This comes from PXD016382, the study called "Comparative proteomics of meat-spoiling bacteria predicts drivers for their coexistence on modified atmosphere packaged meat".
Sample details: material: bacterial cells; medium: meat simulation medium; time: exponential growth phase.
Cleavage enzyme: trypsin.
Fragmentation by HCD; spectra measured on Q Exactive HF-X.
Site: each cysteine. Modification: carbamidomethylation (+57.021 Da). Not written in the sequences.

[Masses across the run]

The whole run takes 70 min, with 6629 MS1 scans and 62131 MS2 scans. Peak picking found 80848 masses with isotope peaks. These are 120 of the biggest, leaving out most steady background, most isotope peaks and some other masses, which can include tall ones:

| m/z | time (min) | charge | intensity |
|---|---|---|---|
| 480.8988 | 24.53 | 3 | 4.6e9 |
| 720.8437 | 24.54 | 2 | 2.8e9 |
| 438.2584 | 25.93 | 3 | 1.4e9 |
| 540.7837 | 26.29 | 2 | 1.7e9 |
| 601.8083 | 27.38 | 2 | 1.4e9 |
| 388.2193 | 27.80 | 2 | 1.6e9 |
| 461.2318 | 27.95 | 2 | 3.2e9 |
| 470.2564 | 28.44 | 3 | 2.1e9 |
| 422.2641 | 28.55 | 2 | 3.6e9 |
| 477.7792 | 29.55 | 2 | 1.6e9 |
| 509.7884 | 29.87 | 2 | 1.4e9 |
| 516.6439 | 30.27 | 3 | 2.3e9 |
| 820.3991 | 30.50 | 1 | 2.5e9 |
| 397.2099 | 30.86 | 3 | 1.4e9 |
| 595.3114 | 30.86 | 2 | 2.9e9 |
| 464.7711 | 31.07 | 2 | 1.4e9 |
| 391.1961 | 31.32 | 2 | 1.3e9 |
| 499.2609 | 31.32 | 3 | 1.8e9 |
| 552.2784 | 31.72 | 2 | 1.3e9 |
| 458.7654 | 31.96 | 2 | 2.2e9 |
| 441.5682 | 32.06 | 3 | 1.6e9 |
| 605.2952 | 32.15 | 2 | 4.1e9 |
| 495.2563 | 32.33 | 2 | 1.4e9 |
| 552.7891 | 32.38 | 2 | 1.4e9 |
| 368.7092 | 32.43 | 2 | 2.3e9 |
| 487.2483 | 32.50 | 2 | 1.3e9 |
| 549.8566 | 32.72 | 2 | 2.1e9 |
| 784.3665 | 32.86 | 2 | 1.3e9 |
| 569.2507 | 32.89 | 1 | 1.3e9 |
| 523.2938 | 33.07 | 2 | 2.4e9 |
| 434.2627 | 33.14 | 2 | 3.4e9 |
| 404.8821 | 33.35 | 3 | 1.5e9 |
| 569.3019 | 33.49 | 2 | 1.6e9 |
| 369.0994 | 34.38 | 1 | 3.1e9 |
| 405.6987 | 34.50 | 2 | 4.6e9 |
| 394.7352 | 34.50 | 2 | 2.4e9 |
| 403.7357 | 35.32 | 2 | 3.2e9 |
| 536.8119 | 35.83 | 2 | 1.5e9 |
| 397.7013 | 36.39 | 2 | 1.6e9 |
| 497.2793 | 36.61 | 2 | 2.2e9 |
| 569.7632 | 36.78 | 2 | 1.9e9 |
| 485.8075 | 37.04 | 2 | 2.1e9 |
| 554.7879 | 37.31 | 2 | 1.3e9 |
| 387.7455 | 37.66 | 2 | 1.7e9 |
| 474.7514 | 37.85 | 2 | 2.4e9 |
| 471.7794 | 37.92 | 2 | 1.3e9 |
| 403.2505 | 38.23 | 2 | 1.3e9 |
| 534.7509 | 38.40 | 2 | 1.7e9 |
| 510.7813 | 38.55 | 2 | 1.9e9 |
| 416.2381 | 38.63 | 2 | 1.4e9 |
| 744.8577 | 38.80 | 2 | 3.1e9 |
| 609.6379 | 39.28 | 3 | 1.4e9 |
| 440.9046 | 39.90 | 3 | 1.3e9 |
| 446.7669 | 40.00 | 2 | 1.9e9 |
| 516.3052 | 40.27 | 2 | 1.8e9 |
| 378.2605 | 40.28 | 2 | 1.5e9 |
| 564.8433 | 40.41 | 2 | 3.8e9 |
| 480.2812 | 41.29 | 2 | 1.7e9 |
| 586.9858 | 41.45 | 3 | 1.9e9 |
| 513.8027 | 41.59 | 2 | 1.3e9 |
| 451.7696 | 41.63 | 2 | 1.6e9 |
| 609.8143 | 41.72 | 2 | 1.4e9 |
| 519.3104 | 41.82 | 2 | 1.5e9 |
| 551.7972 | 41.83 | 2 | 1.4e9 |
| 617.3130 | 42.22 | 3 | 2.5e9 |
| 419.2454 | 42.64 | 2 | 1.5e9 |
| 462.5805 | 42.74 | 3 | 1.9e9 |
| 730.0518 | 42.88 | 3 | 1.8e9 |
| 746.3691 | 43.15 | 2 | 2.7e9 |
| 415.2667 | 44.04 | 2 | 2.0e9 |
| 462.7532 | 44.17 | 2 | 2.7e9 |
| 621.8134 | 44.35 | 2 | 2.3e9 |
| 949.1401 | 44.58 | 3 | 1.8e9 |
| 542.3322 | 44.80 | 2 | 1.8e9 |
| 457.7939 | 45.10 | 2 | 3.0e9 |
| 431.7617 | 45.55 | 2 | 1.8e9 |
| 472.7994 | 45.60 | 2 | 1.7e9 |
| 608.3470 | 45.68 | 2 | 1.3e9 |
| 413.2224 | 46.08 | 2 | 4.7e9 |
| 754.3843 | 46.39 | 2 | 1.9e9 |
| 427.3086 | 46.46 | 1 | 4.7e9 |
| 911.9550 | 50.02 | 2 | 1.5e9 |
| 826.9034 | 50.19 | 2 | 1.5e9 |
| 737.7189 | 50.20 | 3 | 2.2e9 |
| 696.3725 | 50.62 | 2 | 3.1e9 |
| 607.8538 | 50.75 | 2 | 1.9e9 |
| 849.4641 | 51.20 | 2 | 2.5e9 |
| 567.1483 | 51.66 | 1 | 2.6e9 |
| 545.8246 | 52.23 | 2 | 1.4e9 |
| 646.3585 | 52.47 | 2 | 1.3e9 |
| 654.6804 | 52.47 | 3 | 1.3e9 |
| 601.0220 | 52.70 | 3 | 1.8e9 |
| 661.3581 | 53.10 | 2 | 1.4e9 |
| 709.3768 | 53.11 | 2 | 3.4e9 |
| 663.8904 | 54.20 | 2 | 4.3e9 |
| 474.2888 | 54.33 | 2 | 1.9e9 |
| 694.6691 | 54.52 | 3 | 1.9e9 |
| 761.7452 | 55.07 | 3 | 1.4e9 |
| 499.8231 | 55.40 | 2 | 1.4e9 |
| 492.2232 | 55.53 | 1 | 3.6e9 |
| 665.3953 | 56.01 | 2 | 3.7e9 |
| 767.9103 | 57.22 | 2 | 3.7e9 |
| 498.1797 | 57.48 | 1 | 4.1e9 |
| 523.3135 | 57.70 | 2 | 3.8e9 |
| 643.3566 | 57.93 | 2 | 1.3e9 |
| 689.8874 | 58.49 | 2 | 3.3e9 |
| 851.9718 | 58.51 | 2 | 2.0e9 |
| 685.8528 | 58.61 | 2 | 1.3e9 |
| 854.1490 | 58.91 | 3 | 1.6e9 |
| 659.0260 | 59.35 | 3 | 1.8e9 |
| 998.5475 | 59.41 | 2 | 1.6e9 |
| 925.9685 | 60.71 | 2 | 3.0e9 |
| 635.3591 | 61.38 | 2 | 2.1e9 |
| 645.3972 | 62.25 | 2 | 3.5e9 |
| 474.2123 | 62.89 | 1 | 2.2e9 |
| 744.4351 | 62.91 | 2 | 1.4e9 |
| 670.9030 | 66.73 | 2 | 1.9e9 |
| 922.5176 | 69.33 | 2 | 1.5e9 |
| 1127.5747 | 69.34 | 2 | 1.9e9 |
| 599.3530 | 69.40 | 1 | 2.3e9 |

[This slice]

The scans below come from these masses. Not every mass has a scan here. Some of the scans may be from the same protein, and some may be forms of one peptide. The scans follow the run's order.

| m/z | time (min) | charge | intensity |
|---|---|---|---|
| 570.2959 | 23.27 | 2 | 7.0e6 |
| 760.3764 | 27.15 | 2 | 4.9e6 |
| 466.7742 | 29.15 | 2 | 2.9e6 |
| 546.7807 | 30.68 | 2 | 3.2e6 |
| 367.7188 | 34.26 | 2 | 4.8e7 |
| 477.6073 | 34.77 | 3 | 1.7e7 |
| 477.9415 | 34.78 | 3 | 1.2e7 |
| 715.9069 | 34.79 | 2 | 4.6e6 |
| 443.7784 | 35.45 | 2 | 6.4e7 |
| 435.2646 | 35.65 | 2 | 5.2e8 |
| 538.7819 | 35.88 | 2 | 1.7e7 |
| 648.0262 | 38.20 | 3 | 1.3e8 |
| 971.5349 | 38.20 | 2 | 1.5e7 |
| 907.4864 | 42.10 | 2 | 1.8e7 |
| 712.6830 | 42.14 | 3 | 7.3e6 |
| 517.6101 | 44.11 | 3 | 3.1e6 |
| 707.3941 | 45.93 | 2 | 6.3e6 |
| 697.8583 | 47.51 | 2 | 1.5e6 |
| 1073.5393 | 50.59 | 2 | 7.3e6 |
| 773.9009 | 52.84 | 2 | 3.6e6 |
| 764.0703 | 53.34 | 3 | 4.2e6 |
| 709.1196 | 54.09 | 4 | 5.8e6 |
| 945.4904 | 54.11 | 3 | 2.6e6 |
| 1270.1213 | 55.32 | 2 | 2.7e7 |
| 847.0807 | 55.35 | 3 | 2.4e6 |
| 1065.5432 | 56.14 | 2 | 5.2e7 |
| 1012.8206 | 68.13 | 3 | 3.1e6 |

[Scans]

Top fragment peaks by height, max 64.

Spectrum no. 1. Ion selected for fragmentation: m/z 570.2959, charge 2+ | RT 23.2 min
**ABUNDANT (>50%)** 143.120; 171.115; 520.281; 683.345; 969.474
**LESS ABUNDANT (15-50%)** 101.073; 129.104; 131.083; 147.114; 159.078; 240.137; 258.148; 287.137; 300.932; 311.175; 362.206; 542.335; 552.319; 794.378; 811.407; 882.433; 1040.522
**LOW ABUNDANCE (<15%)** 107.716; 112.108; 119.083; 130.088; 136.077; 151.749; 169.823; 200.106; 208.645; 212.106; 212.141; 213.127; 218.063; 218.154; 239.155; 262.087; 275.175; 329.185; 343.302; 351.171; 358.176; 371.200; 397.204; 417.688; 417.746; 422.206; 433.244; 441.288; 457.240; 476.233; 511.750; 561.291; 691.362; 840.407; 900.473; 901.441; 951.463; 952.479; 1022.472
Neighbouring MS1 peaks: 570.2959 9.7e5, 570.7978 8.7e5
Top candidate: VASAQYSASQK [firm]
From: NlpC/P60 family protein (RAK27_06755, A0AAW9JUT5)
Fragment ions:
y1: 147.114
y2: 275.175
y3: 362.206
y4: 433.244
y5: 520.281
y6: 683.345
y7: 811.407
y8: 882.433
y9: 969.474
y10: 1040.522
b2: 171.115
b3: 258.148
b4: 329.185
b5: 457.240
y1-18: 129.104
y1-17: 130.088
y7-17: 794.378
y7-18^2: 397.204
y9-18: 951.463
y9-18^2: 476.233
y10-18^2: 511.750
b3-18: 240.137
b4-18: 311.175
a2: 143.120
p-18^2: 561.291
int. AS-28: 131.083
int. AS: 159.078
int. AQ: 200.106
int. SAQ: 287.137
int. ASAQ: 358.176
immonium Q: 101.073
immonium Y: 136.077

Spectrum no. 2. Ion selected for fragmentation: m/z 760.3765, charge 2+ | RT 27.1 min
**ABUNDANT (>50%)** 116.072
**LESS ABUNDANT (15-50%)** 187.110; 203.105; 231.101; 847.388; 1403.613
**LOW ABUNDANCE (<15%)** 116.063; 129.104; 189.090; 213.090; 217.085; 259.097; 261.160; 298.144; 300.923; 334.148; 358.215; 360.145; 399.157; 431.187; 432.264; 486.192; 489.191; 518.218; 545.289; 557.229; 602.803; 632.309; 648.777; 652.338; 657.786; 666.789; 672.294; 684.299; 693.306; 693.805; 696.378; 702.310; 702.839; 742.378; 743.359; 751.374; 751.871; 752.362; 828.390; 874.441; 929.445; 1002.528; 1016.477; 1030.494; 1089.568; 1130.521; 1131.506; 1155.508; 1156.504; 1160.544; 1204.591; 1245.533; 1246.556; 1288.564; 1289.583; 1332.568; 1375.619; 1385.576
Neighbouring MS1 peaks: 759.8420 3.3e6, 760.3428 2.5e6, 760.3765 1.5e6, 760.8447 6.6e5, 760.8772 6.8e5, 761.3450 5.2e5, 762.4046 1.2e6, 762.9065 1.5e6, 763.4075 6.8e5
Top candidate: DTVDSKIEQQDNK [firm]
From: NlpC/P60 family protein (RAK27_06755, A0AAW9JUT5)
Fragment ions:
y2: 261.160
y5: 632.309
y7: 874.441
y8: 1002.528
y9: 1089.568
y9^2: 545.289
y10: 1204.591
y10^2: 602.803
y11^2: 652.338
b2: 217.085
b4: 431.187
b5: 518.218
y1-18: 129.104
b3-18: 298.144
b7-17: 742.378
a2: 189.090
p-18^2: 751.374
p-18^2 13C: 751.871

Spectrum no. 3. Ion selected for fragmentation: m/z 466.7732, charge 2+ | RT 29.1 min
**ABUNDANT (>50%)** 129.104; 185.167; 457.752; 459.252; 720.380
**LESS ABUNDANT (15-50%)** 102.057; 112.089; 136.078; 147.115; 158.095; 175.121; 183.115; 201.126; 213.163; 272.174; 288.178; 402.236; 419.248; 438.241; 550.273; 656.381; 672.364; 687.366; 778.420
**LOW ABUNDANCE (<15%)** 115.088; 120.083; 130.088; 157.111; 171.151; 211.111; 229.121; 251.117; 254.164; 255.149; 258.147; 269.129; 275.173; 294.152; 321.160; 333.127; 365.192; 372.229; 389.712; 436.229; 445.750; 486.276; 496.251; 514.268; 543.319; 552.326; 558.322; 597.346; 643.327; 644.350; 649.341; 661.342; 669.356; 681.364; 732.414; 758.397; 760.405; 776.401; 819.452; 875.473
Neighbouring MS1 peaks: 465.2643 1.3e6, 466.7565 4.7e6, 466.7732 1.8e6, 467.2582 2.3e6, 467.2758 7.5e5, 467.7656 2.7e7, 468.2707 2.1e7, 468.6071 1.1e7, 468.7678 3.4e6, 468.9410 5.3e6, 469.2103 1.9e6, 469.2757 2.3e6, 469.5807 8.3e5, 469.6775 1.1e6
Top candidate: LVANM[Oxidation]IQK [firm]
From: Putative ribose-phosphate pyrophosphokinase (prs, A0AAW9K5U8)
Fragment ions:
y1: 147.115
y2: 275.173
y5: 649.341
y6: 720.380
y7: 819.452
b2: 213.163
y1-18: 129.104
y1-17: 130.088
y2-17: 258.147
y6-64: 656.381
a2: 185.167
int. ANM[Oxidation]: 333.127
Probable co-eluting peptide: RPELTYR, charge 2, m/z 467.77; its peaks: y1 175.121, b2 254.164, b5 597.346, y5 681.364, b6 760.405, y6 778.420

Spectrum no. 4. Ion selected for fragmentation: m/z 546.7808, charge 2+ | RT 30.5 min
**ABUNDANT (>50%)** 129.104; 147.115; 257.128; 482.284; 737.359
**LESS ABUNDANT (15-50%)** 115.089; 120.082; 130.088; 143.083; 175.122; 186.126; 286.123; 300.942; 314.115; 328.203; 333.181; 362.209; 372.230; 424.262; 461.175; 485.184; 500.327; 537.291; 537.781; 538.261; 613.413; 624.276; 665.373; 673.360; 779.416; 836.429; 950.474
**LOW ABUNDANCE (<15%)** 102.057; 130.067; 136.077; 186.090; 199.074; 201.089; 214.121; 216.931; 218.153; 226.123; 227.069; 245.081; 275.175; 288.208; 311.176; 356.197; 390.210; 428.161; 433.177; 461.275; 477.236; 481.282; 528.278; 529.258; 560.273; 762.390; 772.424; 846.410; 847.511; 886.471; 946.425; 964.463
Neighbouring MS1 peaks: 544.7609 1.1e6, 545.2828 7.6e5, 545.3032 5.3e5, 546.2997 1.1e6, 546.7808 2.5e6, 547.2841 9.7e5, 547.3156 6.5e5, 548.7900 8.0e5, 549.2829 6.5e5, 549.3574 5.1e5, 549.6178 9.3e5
Top candidate: AANVLM[Oxidation]DSGAK [firm]
From: Putative ribose-phosphate pyrophosphokinase (prs, A0AAW9K5U8)
Fragment ions:
y1: 147.115
y2: 218.153
y3: 275.175
y4: 362.209
y5: 477.236
y6: 624.276
y7: 737.359
y8: 836.429
y9: 950.474
b2: 143.083
b3: 257.128
b4: 356.197
y1-18: 129.104
y1-17: 130.088
y6-64: 560.273
y7-64: 673.360
y9-64: 886.471
a2: 115.089
a4: 328.203
p-17^2: 538.261

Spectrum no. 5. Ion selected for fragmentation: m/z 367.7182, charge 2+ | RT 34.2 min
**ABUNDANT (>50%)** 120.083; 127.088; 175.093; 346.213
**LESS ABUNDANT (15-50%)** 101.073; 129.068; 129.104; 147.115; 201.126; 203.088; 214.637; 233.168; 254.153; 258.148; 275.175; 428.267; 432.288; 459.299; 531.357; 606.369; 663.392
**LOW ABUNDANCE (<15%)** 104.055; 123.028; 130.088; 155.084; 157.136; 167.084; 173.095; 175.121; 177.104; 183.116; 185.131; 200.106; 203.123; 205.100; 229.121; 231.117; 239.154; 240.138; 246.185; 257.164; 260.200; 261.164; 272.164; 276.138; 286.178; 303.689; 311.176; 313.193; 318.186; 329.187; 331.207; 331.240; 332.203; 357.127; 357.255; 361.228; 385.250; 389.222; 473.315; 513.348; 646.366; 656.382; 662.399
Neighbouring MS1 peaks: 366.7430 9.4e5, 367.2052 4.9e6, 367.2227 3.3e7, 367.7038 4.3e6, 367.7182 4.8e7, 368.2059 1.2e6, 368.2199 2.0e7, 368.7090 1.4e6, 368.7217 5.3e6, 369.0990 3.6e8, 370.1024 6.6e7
Top candidate: AGFLAQK [firm]
From: NlpC/P60 family protein (RAK27_06755, A0AAW9JUT5)
Fragment ions:
y1: 147.115
y2: 275.175
y3: 346.213
y4: 459.299
y5: 606.369
y5^2: 303.689
y6: 663.392
y6^2: 332.203
b2: 129.068
b3: 276.138
b4: 389.222
y1-18: 129.104
y1-17: 130.088
y2-18: 257.164
y2-17: 258.148
y3-17: 329.187
y6-17: 646.366
a2: 101.073
a4: 361.228
int. LA-28: 157.136
int. GF-28: 177.104
int. LA: 185.131
int. AQ: 200.106
int. GF: 205.100
int. FL-28: 233.168
int. FL: 261.164
int. LAQ: 313.193
int. GFL: 318.186
immonium F: 120.083

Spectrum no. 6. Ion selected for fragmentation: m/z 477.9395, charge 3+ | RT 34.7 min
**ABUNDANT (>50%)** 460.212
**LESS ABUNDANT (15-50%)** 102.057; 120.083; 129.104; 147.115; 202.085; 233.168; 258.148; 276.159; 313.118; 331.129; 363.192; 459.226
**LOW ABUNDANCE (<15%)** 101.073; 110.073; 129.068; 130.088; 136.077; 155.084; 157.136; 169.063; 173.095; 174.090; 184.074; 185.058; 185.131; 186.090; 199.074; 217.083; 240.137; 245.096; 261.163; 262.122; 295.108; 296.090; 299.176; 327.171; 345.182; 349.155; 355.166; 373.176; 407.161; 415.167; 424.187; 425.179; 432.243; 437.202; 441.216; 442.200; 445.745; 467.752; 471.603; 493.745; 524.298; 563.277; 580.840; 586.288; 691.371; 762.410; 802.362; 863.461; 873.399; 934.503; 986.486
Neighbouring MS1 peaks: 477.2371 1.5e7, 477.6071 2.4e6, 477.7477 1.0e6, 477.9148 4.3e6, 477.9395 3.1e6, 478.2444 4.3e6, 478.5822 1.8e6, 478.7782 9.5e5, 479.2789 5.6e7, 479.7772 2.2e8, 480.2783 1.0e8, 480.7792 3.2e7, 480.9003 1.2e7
Top candidate: QAALLATAKEESAK via the M+1 peak [good]
From: NlpC/P60 family protein (RAK27_06755, A0AAW9JUT5)
Fragment ions:
y1: 147.115
y5: 563.277
y6: 691.371
y7: 762.410
y8: 863.461
y9: 934.503
y9^2: 467.752
y10^2: 524.298
y11^2: 580.840
y1-18: 129.104
y1-17: 130.088
a1: 101.073
p-18^3: 471.603
immonium E: 102.057

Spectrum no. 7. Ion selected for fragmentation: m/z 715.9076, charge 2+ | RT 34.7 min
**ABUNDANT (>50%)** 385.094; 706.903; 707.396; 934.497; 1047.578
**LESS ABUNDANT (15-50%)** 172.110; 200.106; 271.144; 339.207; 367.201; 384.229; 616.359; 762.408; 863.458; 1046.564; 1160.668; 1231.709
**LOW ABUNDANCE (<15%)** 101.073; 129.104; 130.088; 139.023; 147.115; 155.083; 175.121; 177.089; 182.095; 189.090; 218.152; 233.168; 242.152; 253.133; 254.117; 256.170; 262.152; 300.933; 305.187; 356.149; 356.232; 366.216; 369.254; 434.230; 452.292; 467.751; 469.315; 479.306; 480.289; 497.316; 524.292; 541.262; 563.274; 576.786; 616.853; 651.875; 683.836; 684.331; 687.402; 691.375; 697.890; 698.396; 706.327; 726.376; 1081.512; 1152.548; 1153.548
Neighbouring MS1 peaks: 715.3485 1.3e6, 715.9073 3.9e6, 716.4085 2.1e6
Top candidate: QAALLATAKEESAK [firm]
From: NlpC/P60 family protein (RAK27_06755, A0AAW9JUT5)
Fragment ions:
y1: 147.115
y2: 218.152
y3: 305.187
y4: 434.230
y5: 563.274
y6: 691.375
y7: 762.408
y8: 863.458
y9: 934.497
y9^2: 467.751
y10: 1047.578
y10^2: 524.292
y11: 1160.668
y12: 1231.709
y12^2: 616.359
y13^2: 651.875
b2: 200.106
b3: 271.144
b4: 384.229
b5: 497.316
y1-18: 129.104
y1-17: 130.088
b2-18: 182.095
b3-18: 253.133
b3-17: 254.117
b4-18: 366.216
b4-17: 367.201
b5-18: 479.306
b5-17: 480.289
a1: 101.073
a2: 172.110
a4: 356.232
p-18^2: 706.903
p-17^2: 707.396
int. AAL: 256.170
int. AALL: 369.254

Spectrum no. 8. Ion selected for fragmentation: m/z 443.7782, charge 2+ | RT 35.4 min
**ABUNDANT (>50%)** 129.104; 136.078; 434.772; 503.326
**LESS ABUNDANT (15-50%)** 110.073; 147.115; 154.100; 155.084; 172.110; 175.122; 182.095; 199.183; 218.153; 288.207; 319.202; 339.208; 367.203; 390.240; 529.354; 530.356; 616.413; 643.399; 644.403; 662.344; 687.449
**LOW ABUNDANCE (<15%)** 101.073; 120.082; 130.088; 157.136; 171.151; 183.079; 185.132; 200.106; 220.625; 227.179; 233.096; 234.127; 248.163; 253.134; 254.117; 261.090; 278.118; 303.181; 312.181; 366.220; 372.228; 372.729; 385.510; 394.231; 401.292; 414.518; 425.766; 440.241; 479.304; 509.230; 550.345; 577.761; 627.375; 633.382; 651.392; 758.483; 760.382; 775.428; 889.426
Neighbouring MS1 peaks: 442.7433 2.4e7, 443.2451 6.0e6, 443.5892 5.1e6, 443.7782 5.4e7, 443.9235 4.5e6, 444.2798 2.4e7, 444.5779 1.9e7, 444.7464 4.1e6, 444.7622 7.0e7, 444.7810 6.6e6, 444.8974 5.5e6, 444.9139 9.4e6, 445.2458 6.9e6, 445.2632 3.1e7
Against scan 7, this peptide measures about 544.26 Da lighter. The peaks in common include that scan's b2, y1 and y2. Moved by the same mass: that scan's y8 to 319.202 (y3 here), y9 to 390.240 (y4 here), y10 to 503.326 (y5 here), y11 to 616.413 (y6 here), y12 to 687.449 (y7 here).
Top candidate: QAALLATAK [firm]
From: NlpC/P60 family protein (RAK27_06755, A0AAW9JUT5)
Fragment ions:
y1: 147.115
y2: 218.153
y3: 319.202
y4: 390.240
y5: 503.326
y6: 616.413
y7: 687.449
y8: 758.483
b2: 200.106
y1-18: 129.104
y1-17: 130.088
y4-18: 372.228
b2-18: 182.095
b2-17: 183.079
b3-18: 253.134
b3-17: 254.117
b4-18: 366.220
b4-17: 367.203
b5-18: 479.304
b6-18: 550.345
b7-18: 651.392
a1: 101.073
a2: 172.110
p-18^2: 434.772
int. AL-28: 157.136
int. AL: 185.132
int. LL-28: 199.183
int. LL: 227.179

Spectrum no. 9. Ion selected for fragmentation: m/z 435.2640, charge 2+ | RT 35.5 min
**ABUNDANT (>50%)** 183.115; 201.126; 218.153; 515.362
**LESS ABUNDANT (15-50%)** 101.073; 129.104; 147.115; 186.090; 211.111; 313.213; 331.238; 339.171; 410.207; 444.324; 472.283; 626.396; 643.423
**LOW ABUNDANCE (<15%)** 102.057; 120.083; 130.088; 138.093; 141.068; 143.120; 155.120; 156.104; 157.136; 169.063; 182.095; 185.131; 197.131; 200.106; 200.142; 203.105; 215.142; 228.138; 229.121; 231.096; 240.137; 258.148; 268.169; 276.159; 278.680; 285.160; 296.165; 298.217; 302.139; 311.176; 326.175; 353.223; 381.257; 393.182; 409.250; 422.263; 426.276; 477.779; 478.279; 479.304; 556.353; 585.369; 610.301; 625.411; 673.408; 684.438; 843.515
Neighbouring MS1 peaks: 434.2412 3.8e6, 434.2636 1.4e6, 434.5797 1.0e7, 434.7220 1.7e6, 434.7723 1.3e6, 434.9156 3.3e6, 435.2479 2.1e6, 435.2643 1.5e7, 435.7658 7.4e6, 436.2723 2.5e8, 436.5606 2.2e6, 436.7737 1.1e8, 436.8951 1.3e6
Top candidate: [Gln->pyro-Glu]-QAALLATAK [tentative] / INGPLVEK [speculative]
From: NlpC/P60 family protein (RAK27_06755, A0AAW9JUT5), if the peptide is right
Fragment ions for the first candidate:
y1: 147.115
y2: 218.153
y1-17: 130.088
y2-17: 201.126

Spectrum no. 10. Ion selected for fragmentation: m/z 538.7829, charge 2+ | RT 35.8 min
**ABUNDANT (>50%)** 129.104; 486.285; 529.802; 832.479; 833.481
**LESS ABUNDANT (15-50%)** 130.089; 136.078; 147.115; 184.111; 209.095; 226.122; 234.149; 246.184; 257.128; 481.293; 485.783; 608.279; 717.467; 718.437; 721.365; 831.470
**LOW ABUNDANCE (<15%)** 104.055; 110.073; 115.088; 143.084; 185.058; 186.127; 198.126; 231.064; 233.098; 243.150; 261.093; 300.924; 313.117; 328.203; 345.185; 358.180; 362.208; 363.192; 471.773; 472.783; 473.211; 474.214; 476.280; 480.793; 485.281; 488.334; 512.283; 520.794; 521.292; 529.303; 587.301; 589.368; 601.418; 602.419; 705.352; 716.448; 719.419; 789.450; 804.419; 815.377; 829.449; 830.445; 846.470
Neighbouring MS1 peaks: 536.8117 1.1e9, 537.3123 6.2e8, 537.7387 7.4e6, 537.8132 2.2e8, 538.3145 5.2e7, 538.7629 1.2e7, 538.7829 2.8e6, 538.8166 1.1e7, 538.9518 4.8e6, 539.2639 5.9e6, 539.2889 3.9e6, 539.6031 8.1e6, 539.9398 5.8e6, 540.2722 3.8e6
Against scan 4, this peptide measures about 16.00 Da lighter. Recurring here: scan 4's b2, b3, y1 and y4. Shifted by that mass: scan 4's y6 to 608.279, y7 to 721.365.
Top candidate: AANVLMDSGAK [firm]
From: Putative ribose-phosphate pyrophosphokinase (prs, A0AAW9K5U8)
Fragment ions:
y1: 147.115
y4: 362.208
y6: 608.279
y7: 721.365
b2: 143.084
b3: 257.128
y1-18: 129.104
y1-17: 130.089
y4-17: 345.185
a2: 115.088
immonium M: 104.055
Probable co-eluting peptide: DNGAEIIESK, charge 2, m/z 538.28; its peaks: y2 234.149, y3 363.192, y4 476.280, y5 589.368, y7 789.450, y8 846.470

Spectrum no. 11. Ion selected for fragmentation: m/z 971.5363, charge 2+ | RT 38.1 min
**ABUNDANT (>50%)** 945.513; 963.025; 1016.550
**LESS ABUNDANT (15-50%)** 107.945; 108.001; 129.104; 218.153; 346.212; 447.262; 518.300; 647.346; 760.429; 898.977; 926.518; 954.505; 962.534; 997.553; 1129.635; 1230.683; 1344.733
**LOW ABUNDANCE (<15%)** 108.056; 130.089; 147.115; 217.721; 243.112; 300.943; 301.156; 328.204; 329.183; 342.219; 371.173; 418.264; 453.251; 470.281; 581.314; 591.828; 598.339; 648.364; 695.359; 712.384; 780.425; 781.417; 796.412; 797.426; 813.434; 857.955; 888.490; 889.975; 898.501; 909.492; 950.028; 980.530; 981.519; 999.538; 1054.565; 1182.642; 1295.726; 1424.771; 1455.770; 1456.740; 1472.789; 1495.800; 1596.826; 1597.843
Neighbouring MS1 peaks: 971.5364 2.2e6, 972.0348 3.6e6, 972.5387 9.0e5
Top candidate: KVNQQNTLAGQLEATQAK [firm]
From: NlpC/P60 family protein (RAK27_06755, A0AAW9JUT5)
Fragment ions:
y1: 147.115
y2: 218.153
y3: 346.212
y4: 447.262
y5: 518.300
y6: 647.346
y7: 760.429
y8: 888.490
y9: 945.513
y10: 1016.550
y11: 1129.635
y12: 1230.683
y13: 1344.733
y14: 1472.789
y16^2: 857.955
b3: 342.219
b4: 470.281
b5: 598.339
b6: 712.384
b7: 813.434
b8: 926.518
b9: 997.553
b10: 1054.565
b11: 1182.642
b11^2: 591.828
b12: 1295.726
b12^2: 648.364
b13: 1424.771
b14: 1495.800
y1-18: 129.104
y1-17: 130.089
y3-18: 328.204
y3-17: 329.183
y10-17: 999.538
y14-17: 1455.770
y17-17^2: 898.977
b4-17: 453.251
b5-17: 581.314
b6-17: 695.359
b7-17: 796.412
b8-17: 909.492
b9-17: 980.530
b17-17^2: 889.975
p-18^2: 962.534
p-17^2: 963.025
int. NQ: 243.112
int. ATQ: 301.156
int. NQQ: 371.173

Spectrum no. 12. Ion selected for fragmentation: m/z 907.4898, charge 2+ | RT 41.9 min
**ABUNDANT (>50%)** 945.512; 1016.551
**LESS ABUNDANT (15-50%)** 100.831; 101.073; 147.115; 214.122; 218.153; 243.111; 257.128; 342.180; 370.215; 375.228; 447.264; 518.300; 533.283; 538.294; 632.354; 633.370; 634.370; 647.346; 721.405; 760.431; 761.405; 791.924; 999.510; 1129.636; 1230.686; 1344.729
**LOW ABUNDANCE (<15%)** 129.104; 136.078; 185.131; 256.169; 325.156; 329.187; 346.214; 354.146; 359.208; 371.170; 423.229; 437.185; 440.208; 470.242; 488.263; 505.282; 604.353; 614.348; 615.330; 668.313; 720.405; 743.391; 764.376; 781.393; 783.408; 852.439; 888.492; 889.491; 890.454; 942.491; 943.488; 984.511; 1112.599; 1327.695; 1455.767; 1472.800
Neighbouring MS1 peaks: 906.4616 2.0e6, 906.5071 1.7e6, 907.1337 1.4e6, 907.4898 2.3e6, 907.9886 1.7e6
Against scan 11, this peptide measures about 128.09 Da lighter. Recurring here: scan 11's y7, y8, y9, y10, y11, y12, y13 and y14. Moved by the same mass: scan 11's b3 to 214.122 (b2 here), b4 to 342.180 (b3 here), b5 to 470.242 (b4 here).
Top candidate: VNQQNTLAGQLEATQAK [firm]
From: NlpC/P60 family protein (RAK27_06755, A0AAW9JUT5)
Fragment ions:
y1: 147.115
y2: 218.153
y3: 346.214
y4: 447.264
y5: 518.300
y6: 647.346
y7: 760.431
y8: 888.492
y9: 945.512
y10: 1016.551
y11: 1129.636
y12: 1230.686
y13: 1344.729
y14: 1472.800
b2: 214.122
b3: 342.180
b4: 470.242
y1-18: 129.104
y3-17: 329.187
y13-17: 1327.695
y14-17: 1455.767
y15-18^2: 791.924
b3-17: 325.156
b6-17: 668.313
b7-17: 781.393
b8-17: 852.439
int. NQ: 243.111
int. QQ: 257.128
int. LAGQ: 370.215
int. NQQ: 371.170
immonium Q: 101.073
Probable co-eluting peptide: IAAVAKEDGEPCVTYIGPNGAGHYVK, charge 3, m/z 906.13; its peaks: b2 185.131, b3 256.169, y9 942.491, b10 984.511, y10 999.510, y11 1112.599

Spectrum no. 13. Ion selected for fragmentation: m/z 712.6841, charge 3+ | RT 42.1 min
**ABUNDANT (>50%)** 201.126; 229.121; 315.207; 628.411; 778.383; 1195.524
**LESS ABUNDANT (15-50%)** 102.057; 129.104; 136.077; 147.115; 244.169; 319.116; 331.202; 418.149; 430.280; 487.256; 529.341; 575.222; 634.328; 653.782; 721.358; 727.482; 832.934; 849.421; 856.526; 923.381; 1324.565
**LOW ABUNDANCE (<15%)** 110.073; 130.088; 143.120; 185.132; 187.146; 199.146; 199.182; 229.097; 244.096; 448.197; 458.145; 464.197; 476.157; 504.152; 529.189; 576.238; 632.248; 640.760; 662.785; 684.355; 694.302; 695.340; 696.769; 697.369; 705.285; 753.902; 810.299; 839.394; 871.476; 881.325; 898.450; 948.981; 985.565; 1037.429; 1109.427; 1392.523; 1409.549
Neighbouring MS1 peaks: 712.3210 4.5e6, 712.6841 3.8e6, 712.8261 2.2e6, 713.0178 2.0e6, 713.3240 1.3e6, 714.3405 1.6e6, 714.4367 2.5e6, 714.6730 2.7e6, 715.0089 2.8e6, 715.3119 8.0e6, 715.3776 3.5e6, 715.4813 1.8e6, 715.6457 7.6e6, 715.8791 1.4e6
Top candidate: YYHECGLNNEEVVVVSPK [firm]
From: Putative ribose-phosphate pyrophosphokinase (prs, A0AAW9K5U8)
Fragment ions:
y1: 147.115
y2: 244.169
y3: 331.202
y5: 529.341
y6: 628.411
y7: 727.482
y8: 856.526
y9: 985.565
b3: 464.197
b6: 810.299
b7: 923.381
b8: 1037.429
b9^2: 576.238
b10^2: 640.760
b11: 1409.549
b11^2: 705.285
y1-18: 129.104
y1-17: 130.088
b10-17^2: 632.248
b11-17: 1392.523
b11-17^2: 696.769
immonium E: 102.057
immonium H: 110.073
immonium Y: 136.077

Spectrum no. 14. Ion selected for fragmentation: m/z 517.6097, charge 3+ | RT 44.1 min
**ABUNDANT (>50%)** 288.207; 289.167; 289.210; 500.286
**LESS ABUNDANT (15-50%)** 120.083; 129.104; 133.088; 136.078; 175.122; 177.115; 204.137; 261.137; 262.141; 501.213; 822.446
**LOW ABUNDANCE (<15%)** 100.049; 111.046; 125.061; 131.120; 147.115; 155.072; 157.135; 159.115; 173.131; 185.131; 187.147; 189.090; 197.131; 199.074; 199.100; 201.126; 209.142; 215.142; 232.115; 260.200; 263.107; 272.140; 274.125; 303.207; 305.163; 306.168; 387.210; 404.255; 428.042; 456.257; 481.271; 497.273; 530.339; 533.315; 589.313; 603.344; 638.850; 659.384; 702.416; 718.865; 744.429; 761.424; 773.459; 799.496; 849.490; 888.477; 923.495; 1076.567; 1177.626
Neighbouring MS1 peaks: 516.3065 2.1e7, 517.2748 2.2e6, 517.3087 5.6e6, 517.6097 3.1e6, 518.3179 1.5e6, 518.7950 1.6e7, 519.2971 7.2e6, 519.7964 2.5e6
Top candidate: ICVTDSIDLTEKR via the M+1 peak [good]
From: Putative ribose-phosphate pyrophosphokinase (prs, A0AAW9K5U8)
Fragment ions:
y1: 175.122
y4: 533.315
y6: 761.424
y8^2: 481.271
y9: 1076.567
y10: 1177.626
y10^2: 589.313
y11^2: 638.850
y12^2: 718.865
b2: 274.125

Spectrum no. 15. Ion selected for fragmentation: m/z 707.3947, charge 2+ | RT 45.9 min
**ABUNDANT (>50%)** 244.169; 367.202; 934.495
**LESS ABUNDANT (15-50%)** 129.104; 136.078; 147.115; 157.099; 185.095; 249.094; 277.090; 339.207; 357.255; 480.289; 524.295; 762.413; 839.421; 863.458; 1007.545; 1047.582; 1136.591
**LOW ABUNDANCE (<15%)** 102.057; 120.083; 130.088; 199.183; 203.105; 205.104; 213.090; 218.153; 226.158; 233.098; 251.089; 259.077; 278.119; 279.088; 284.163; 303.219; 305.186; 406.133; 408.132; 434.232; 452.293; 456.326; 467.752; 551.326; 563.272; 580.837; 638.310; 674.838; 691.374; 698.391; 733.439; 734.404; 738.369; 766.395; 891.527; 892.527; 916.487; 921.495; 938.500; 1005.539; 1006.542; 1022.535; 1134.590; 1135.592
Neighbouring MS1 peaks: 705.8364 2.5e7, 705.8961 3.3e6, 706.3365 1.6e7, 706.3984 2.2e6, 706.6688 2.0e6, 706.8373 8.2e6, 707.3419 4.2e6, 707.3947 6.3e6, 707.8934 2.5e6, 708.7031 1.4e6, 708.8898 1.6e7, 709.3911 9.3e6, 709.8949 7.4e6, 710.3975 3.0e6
Relative to scan 7, this peptide measures about 17.03 Da lighter. Shared peaks include that scan's y5, y6, y7, y8, y9, y9^2, y10 and y10^2. Moved by the same mass: scan 7's b4 to 367.202, b5 to 480.289.
Top candidate: [Gln->pyro-Glu]-QAALLATAKEESAK [firm]
From: NlpC/P60 family protein (RAK27_06755, A0AAW9JUT5)
Fragment ions:
y1: 147.115
y2: 218.153
y3: 305.186
y4: 434.232
y5: 563.272
y6: 691.374
y7: 762.413
y8: 863.458
y9: 934.495
y9^2: 467.752
y10: 1047.582
y10^2: 524.295
y11^2: 580.837
b4: 367.202
b5: 480.289
b6: 551.326
y1-18: 129.104
y1-17: 130.088
y9-18: 916.487
a4: 339.207
a5: 452.293
p-18^2: 698.391
immonium E: 102.057
Probable co-eluting peptide: M[Oxidation]EEDGTFEVLPK, charge 2, m/z 705.84; its peaks: y2 244.169, b2 277.090, y3 357.255, b3 406.133, y4 456.326, y9 1005.539, y10 1134.590

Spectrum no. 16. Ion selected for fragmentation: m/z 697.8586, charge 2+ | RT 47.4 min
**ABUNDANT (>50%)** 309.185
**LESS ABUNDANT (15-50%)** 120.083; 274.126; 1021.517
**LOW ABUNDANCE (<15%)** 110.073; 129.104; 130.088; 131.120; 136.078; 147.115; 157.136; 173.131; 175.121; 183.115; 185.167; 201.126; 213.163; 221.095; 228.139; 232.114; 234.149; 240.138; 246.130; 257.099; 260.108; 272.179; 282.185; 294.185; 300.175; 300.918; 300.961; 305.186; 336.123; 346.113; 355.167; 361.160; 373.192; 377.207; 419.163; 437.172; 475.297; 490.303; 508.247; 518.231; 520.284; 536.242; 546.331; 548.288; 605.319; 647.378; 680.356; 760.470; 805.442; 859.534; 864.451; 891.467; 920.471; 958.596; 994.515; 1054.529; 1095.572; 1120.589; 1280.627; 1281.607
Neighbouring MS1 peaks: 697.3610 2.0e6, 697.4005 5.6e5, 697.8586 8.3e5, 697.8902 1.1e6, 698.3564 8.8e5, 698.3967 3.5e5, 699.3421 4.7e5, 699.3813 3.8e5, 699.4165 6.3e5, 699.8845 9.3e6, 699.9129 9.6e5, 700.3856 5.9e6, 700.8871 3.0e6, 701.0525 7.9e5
Top candidate: ICVTDSIDLTEK via the M+1 peak [firm]
From: Putative ribose-phosphate pyrophosphokinase (prs, A0AAW9K5U8)
Fragment ions:
y1: 147.115
y3: 377.207
y5: 605.319
y7: 805.442
y8: 920.471
y9: 1021.517
y10: 1120.589
y11: 1280.627
b2: 274.126
b3: 373.192
y1-18: 129.104
y1-17: 130.088
a2: 246.130
int. CVT: 361.160

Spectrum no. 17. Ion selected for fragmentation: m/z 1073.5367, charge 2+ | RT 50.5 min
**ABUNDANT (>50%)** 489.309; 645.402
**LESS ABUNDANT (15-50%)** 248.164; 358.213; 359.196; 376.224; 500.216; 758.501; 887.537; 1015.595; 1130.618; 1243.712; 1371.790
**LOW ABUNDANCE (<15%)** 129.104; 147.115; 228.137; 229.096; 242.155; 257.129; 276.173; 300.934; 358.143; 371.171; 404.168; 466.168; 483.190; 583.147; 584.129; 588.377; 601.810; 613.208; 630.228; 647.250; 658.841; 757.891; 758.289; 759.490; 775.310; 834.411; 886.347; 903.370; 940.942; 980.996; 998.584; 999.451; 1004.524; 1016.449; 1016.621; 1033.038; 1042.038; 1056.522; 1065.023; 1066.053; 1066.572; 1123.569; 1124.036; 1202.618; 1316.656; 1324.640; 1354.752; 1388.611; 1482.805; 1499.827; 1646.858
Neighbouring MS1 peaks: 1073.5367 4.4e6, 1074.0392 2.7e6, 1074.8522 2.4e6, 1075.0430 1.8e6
Top candidate: AANNEM[Oxidation]QQLDQEIGVLQTK [firm]
From: NlpC/P60 family protein (RAK27_06755, A0AAW9JUT5)
Fragment ions:
y1: 147.115
y2: 248.164
y3: 376.224
y4: 489.309
y5: 588.377
y6: 645.402
y7: 758.501
y8: 887.537
y9: 1015.595
y10: 1130.618
y11: 1243.712
y12: 1371.790
y13: 1499.827
y14: 1646.858
b3: 257.129
b4: 371.171
b5: 500.216
b6: 647.250
b7: 775.310
b8: 903.370
b9: 1016.449
b12: 1388.611
y1-18: 129.104
y3-18: 358.213
y3-17: 359.196
y9-17: 998.584
y12-17: 1354.752
y13-17: 1482.805
b5-17: 483.190
b6-17: 630.228
b7-17: 758.289
b8-17: 886.347
b9-17: 999.451
p-17^2: 1065.023
int. NN: 229.096
int. QL: 242.155
int. NNE: 358.143

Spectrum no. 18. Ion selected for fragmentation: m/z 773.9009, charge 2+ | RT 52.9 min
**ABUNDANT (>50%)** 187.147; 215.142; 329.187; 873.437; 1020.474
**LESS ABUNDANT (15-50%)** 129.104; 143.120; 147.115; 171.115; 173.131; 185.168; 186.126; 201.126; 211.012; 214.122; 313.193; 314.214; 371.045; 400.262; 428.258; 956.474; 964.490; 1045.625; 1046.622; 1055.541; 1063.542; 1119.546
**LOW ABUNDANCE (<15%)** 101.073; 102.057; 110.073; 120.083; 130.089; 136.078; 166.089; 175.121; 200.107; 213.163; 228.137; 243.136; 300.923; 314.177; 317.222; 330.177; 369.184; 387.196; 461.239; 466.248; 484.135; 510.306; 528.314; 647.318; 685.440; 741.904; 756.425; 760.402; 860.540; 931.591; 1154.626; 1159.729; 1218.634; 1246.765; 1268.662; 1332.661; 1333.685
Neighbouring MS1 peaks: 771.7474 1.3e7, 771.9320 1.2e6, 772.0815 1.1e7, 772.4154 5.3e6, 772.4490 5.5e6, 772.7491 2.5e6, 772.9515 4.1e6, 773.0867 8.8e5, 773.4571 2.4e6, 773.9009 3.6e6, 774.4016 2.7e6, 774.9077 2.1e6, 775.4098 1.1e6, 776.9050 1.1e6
Top candidate: TINVVM[Oxidation]PYFGYAR [firm]
From: Putative ribose-phosphate pyrophosphokinase (prs, A0AAW9K5U8)
Fragment ions:
y1: 175.121
y4: 466.248
y7: 873.437
y8: 1020.474
y9: 1119.546
y11: 1332.661
b2: 215.142
b3: 329.187
b4: 428.258
y8-64: 956.474
y9-64: 1055.541
y11-64: 1268.662
b9-18: 1063.542
a2: 187.147
a4: 400.262
p-64^2: 741.904
int. NVV: 313.193
immonium F: 120.083
immonium Y: 136.078

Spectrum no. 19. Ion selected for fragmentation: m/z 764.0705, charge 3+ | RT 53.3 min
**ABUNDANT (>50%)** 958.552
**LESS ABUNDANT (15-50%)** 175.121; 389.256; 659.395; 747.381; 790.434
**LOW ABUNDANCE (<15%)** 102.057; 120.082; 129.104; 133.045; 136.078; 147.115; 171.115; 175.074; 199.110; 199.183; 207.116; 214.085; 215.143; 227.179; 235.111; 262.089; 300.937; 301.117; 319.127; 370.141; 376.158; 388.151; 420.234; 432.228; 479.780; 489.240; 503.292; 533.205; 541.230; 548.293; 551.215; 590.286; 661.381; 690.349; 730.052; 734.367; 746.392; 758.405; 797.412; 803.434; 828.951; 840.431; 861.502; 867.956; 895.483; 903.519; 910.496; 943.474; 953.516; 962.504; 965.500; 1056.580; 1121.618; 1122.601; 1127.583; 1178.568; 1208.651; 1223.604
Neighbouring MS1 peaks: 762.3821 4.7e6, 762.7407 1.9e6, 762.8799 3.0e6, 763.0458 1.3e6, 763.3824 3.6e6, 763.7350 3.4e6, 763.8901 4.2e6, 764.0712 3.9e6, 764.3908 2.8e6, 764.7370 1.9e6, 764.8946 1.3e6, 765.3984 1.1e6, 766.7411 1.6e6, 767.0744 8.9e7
Top candidate: TPENLEIITCSQLMGEGIKR via the M+1 peak [good]
From: Putative ribose-phosphate pyrophosphokinase (prs, A0AAW9K5U8)
Fragment ions:
y1: 175.121
y6: 659.395
y7: 790.434
y8: 903.519
y12^2: 690.349
y14^2: 803.434
y15^2: 867.956
y19^3: 730.052
b2: 199.110
b7: 797.412
b8: 910.496
a2: 171.115
immonium E: 102.057
immonium C(cam): 133.045

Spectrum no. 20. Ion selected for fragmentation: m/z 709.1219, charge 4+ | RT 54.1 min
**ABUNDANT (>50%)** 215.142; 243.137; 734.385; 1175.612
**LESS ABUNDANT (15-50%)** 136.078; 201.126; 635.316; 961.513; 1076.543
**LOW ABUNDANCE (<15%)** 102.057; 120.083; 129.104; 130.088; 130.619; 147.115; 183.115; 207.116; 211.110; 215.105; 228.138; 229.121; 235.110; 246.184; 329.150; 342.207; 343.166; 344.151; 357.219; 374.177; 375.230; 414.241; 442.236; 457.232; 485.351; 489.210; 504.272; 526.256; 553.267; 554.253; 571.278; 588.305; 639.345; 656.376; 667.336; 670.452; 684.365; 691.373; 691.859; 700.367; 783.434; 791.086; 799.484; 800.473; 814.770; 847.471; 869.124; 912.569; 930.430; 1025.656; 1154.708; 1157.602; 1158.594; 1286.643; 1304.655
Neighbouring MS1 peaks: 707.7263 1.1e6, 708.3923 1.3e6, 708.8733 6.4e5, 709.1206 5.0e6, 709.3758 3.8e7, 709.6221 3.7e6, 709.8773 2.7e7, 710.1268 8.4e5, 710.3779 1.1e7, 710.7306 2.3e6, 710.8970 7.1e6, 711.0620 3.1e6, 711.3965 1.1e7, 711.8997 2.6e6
Top candidate: EVYACASHGLFSANATEILENAPIKK [tentative]
From: Putative ribose-phosphate pyrophosphokinase (prs, A0AAW9K5U8), if the peptide is right
Fragment ions:
y1: 147.115
y4: 485.351
y7: 799.484
y8: 912.569
y9: 1025.656
y22^3: 791.086
y23^3: 814.770
y24^3: 869.124
b2: 229.121
y1-18: 129.104
y1-17: 130.088
b2-18: 211.110
b3-18: 374.177
a1: 102.057
a2: 201.126
immonium F: 120.083
immonium Y: 136.078
Probable co-eluting peptide: IEVDNIVMEEVK, charge 2, m/z 709.37; its peaks: b2 243.137, y2 246.184, b3 342.207, y3 375.230, b4 457.232, y4 504.272, b5 571.278, y5 635.316, b6 684.365, y6 734.385, b7 783.434, y7 847.471, y8 961.513, y9 1076.543, y10 1175.612, y11 1304.655

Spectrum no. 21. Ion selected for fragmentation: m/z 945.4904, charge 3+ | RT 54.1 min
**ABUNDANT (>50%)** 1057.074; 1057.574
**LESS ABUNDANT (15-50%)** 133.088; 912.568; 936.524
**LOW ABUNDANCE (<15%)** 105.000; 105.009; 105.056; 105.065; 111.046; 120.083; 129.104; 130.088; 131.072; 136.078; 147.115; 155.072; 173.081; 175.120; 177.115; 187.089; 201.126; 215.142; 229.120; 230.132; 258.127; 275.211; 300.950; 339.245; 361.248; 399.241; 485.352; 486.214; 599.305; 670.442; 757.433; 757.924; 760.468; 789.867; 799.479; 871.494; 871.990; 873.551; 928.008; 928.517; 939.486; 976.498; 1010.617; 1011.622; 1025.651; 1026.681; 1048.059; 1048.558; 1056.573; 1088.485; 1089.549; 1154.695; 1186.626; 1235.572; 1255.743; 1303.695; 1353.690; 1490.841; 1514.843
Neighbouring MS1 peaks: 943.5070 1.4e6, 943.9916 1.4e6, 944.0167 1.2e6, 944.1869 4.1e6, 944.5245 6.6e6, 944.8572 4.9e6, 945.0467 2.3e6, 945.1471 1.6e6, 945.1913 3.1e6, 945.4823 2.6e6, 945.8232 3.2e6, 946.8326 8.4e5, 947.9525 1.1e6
Top candidate: EVYACASHGLFSANATEILENAPIKK via the M+1 peak [good] / EVYACASHGLFSAN[Deamidated]ATEILENAPIKK [speculative]
From: Putative ribose-phosphate pyrophosphokinase (prs, A0AAW9K5U8)
Fragment ions for the first candidate:
y1: 147.115
y2: 275.211
y4: 485.352
y7: 799.479
y8: 912.568
y9: 1025.651
y10: 1154.695
y11: 1255.743
b2: 229.120
b11: 1235.572
b15^2: 789.867
y1-18: 129.104
y1-17: 130.088
a2: 201.126
p-17^3: 939.486
int. PIK: 339.245
immonium F: 120.083
immonium Y: 136.078

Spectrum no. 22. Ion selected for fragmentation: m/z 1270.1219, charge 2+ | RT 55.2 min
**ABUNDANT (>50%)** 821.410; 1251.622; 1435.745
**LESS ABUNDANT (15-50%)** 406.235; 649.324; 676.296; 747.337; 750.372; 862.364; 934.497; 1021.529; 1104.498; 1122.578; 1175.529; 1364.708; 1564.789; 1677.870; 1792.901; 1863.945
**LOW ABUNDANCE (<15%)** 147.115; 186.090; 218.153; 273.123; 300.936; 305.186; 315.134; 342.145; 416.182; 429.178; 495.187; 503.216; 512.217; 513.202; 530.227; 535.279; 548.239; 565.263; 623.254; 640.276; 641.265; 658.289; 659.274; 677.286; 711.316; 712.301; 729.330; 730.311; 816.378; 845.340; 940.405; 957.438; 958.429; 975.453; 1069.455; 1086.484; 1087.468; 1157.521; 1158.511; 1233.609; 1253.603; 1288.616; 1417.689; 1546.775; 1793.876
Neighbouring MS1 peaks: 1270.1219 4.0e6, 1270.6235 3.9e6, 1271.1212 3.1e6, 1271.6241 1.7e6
Top candidate: ANSSSTQADLEAIETSIATNETSAK [firm]
From: NlpC/P60 family protein (RAK27_06755, A0AAW9JUT5)
Fragment ions:
y1: 147.115
y2: 218.153
y3: 305.186
y4: 406.235
y5: 535.279
y6: 649.324
y7: 750.372
y8: 821.410
y9: 934.497
y10: 1021.529
y11: 1122.578
y12: 1251.622
y13: 1364.708
y14: 1435.745
y15: 1564.789
y16: 1677.870
y17: 1792.901
y18: 1863.945
b2: 186.090
b3: 273.123
b6: 548.239
b7: 676.296
b8: 747.337
b9: 862.364
b10: 975.453
b11: 1104.498
b12: 1175.529
b13: 1288.616
y12-18: 1233.609
y15-18: 1546.775
b4-18: 342.145
b5-18: 429.178
b6-18: 530.227
b7-18: 658.289
b7-17: 659.274
b8-18: 729.330
b8-17: 730.311
b9-17: 845.340
b10-18: 957.438
b10-17: 958.429
b11-18: 1086.484
b11-17: 1087.468
b12-18: 1157.521
b12-17: 1158.511
int. QAD: 315.134
int. TQAD: 416.182

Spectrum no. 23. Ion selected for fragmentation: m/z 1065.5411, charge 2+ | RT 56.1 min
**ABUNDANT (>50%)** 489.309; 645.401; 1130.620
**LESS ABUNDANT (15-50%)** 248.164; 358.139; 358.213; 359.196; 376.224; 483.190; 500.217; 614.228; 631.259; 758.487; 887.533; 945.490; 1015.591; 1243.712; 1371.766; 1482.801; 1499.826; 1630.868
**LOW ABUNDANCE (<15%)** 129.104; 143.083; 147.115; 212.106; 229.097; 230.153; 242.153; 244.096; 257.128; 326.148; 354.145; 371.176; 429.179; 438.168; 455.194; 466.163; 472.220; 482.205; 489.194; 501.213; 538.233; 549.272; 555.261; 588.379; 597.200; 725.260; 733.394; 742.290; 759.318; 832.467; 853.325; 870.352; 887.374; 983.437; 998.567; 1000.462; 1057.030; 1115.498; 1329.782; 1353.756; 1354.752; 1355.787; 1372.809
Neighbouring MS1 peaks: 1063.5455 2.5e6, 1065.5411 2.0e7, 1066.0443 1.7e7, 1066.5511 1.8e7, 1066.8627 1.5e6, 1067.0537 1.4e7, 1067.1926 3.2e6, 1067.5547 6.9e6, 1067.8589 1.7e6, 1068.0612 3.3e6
Relative to scan 17, this peptide measures about 15.99 Da lighter. Shared peaks include that scan's y6, y7, y8, y9, y10, y11, y12 and y13. Moved by the same mass: that scan's b6 to 631.259, b7 to 759.318, b8 to 887.374, b9 to 1000.462, y14 to 1630.868.
Top candidate: AANNEMQQLDQEIGVLQTK [firm]
From: NlpC/P60 family protein (RAK27_06755, A0AAW9JUT5)
Fragment ions:
y1: 147.115
y2: 248.164
y3: 376.224
y4: 489.309
y5: 588.379
y6: 645.401
y7: 758.487
y8: 887.533
y9: 1015.591
y10: 1130.620
y11: 1243.712
y12: 1371.766
y13: 1499.826
y14: 1630.868
b2: 143.083
b3: 257.128
b4: 371.176
b5: 500.217
b6: 631.259
b7: 759.318
b8: 887.374
b9: 1000.462
b10: 1115.498
y1-18: 129.104
y2-18: 230.153
y3-18: 358.213
y3-17: 359.196
y9-17: 998.567
y12-18: 1353.756
y13-17: 1482.801
b4-17: 354.145
b5-18: 482.205
b5-17: 483.190
b6-17: 614.228
b7-17: 742.290
b8-17: 870.352
b9-17: 983.437
a5: 472.220
p-17^2: 1057.030
int. NN: 229.097
int. QL: 242.153
int. NE: 244.096
int. NNE: 358.139
int. ANNE: 429.179

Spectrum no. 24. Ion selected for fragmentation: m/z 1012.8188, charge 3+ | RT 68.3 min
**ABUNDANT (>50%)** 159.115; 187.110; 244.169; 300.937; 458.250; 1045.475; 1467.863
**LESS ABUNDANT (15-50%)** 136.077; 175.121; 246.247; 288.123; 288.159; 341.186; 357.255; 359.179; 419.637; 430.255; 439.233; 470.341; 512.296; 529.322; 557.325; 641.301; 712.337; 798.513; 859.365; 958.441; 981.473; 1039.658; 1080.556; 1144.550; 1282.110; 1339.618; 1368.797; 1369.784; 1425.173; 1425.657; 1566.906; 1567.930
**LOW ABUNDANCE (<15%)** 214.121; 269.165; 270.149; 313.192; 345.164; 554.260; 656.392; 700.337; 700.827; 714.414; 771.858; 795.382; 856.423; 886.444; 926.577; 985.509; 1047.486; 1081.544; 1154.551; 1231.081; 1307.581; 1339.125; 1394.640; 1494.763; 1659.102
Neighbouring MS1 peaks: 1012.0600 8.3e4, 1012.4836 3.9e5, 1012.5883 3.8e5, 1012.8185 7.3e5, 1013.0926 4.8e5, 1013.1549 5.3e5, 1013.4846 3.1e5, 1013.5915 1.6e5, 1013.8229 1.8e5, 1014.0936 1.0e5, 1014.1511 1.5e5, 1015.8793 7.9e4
Top candidate: not identified

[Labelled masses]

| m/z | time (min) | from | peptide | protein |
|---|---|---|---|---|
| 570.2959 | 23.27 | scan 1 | VASAQYSASQK | NlpC/P60 family protein (A0AAW9JUT5) |
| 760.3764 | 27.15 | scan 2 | DTVDSKIEQQDNK | NlpC/P60 family protein (A0AAW9JUT5) |
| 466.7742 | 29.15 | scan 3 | LVANM[Oxidation]IQK | prs |
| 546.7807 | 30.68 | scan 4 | AANVLM[Oxidation]DSGAK | prs |
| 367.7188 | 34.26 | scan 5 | AGFLAQK | NlpC/P60 family protein (A0AAW9JUT5) |
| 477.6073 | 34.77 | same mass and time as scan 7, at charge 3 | QAALLATAKEESAK | NlpC/P60 family protein (A0AAW9JUT5) |
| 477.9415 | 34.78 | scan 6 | QAALLATAKEESAK via the M+1 peak | NlpC/P60 family protein (A0AAW9JUT5) |
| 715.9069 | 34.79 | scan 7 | QAALLATAKEESAK | NlpC/P60 family protein (A0AAW9JUT5) |
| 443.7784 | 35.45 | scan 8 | QAALLATAK | NlpC/P60 family protein (A0AAW9JUT5) |
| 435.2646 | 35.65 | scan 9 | [Gln->pyro-Glu]-QAALLATAK (only a guess) | NlpC/P60 family protein (A0AAW9JUT5), if the peptide is right |
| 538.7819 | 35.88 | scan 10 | AANVLMDSGAK | prs |
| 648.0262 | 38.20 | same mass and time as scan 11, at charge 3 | KVNQQNTLAGQLEATQAK | NlpC/P60 family protein (A0AAW9JUT5) |
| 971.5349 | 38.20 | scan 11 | KVNQQNTLAGQLEATQAK | NlpC/P60 family protein (A0AAW9JUT5) |
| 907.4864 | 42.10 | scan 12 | VNQQNTLAGQLEATQAK | NlpC/P60 family protein (A0AAW9JUT5) |
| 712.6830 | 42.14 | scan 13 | YYHECGLNNEEVVVVSPK | prs |
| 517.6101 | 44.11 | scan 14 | ICVTDSIDLTEKR via the M+1 peak | prs |
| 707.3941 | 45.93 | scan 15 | [Gln->pyro-Glu]-QAALLATAKEESAK | NlpC/P60 family protein (A0AAW9JUT5) |
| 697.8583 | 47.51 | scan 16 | ICVTDSIDLTEK via the M+1 peak | prs |
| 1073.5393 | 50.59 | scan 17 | AANNEM[Oxidation]QQLDQEIGVLQTK | NlpC/P60 family protein (A0AAW9JUT5) |
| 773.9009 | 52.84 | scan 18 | TINVVM[Oxidation]PYFGYAR | prs |
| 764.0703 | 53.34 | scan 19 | TPENLEIITCSQLMGEGIKR via the M+1 peak | prs |
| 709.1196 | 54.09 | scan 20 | EVYACASHGLFSANATEILENAPIKK (uncertain) | prs, if the peptide is right |
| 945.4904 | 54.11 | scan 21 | EVYACASHGLFSANATEILENAPIKK via the M+1 peak | prs |
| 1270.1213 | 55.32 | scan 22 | ANSSSTQADLEAIETSIATNETSAK | NlpC/P60 family protein (A0AAW9JUT5) |
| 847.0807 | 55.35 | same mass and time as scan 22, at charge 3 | ANSSSTQADLEAIETSIATNETSAK | NlpC/P60 family protein (A0AAW9JUT5) |
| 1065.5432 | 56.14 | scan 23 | AANNEMQQLDQEIGVLQTK | NlpC/P60 family protein (A0AAW9JUT5) |
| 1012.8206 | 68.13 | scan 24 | not assigned | - |

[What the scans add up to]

- Scans 1, 2, 5, 6, 7, 8, 11, 12, 15, 17, 22 and 23: 9 peptides of NlpC/P60 family protein (RAK27_06755, A0AAW9JUT5). These scans cover residues 28-40, 46-70, 78-96, 171-188, 215-221, 227-240 and 368-378 of its 439 residues. Scan 9 may belong here too.
- Scans 3, 4, 10, 13, 14, 16, 18, 19 and 21: 8 peptides of Putative ribose-phosphate pyrophosphokinase (prs, A0AAW9K5U8). These scans cover residues 90-102, 117-124, 160-177 and 237-306 of its 319 residues. Scan 20 may belong here too.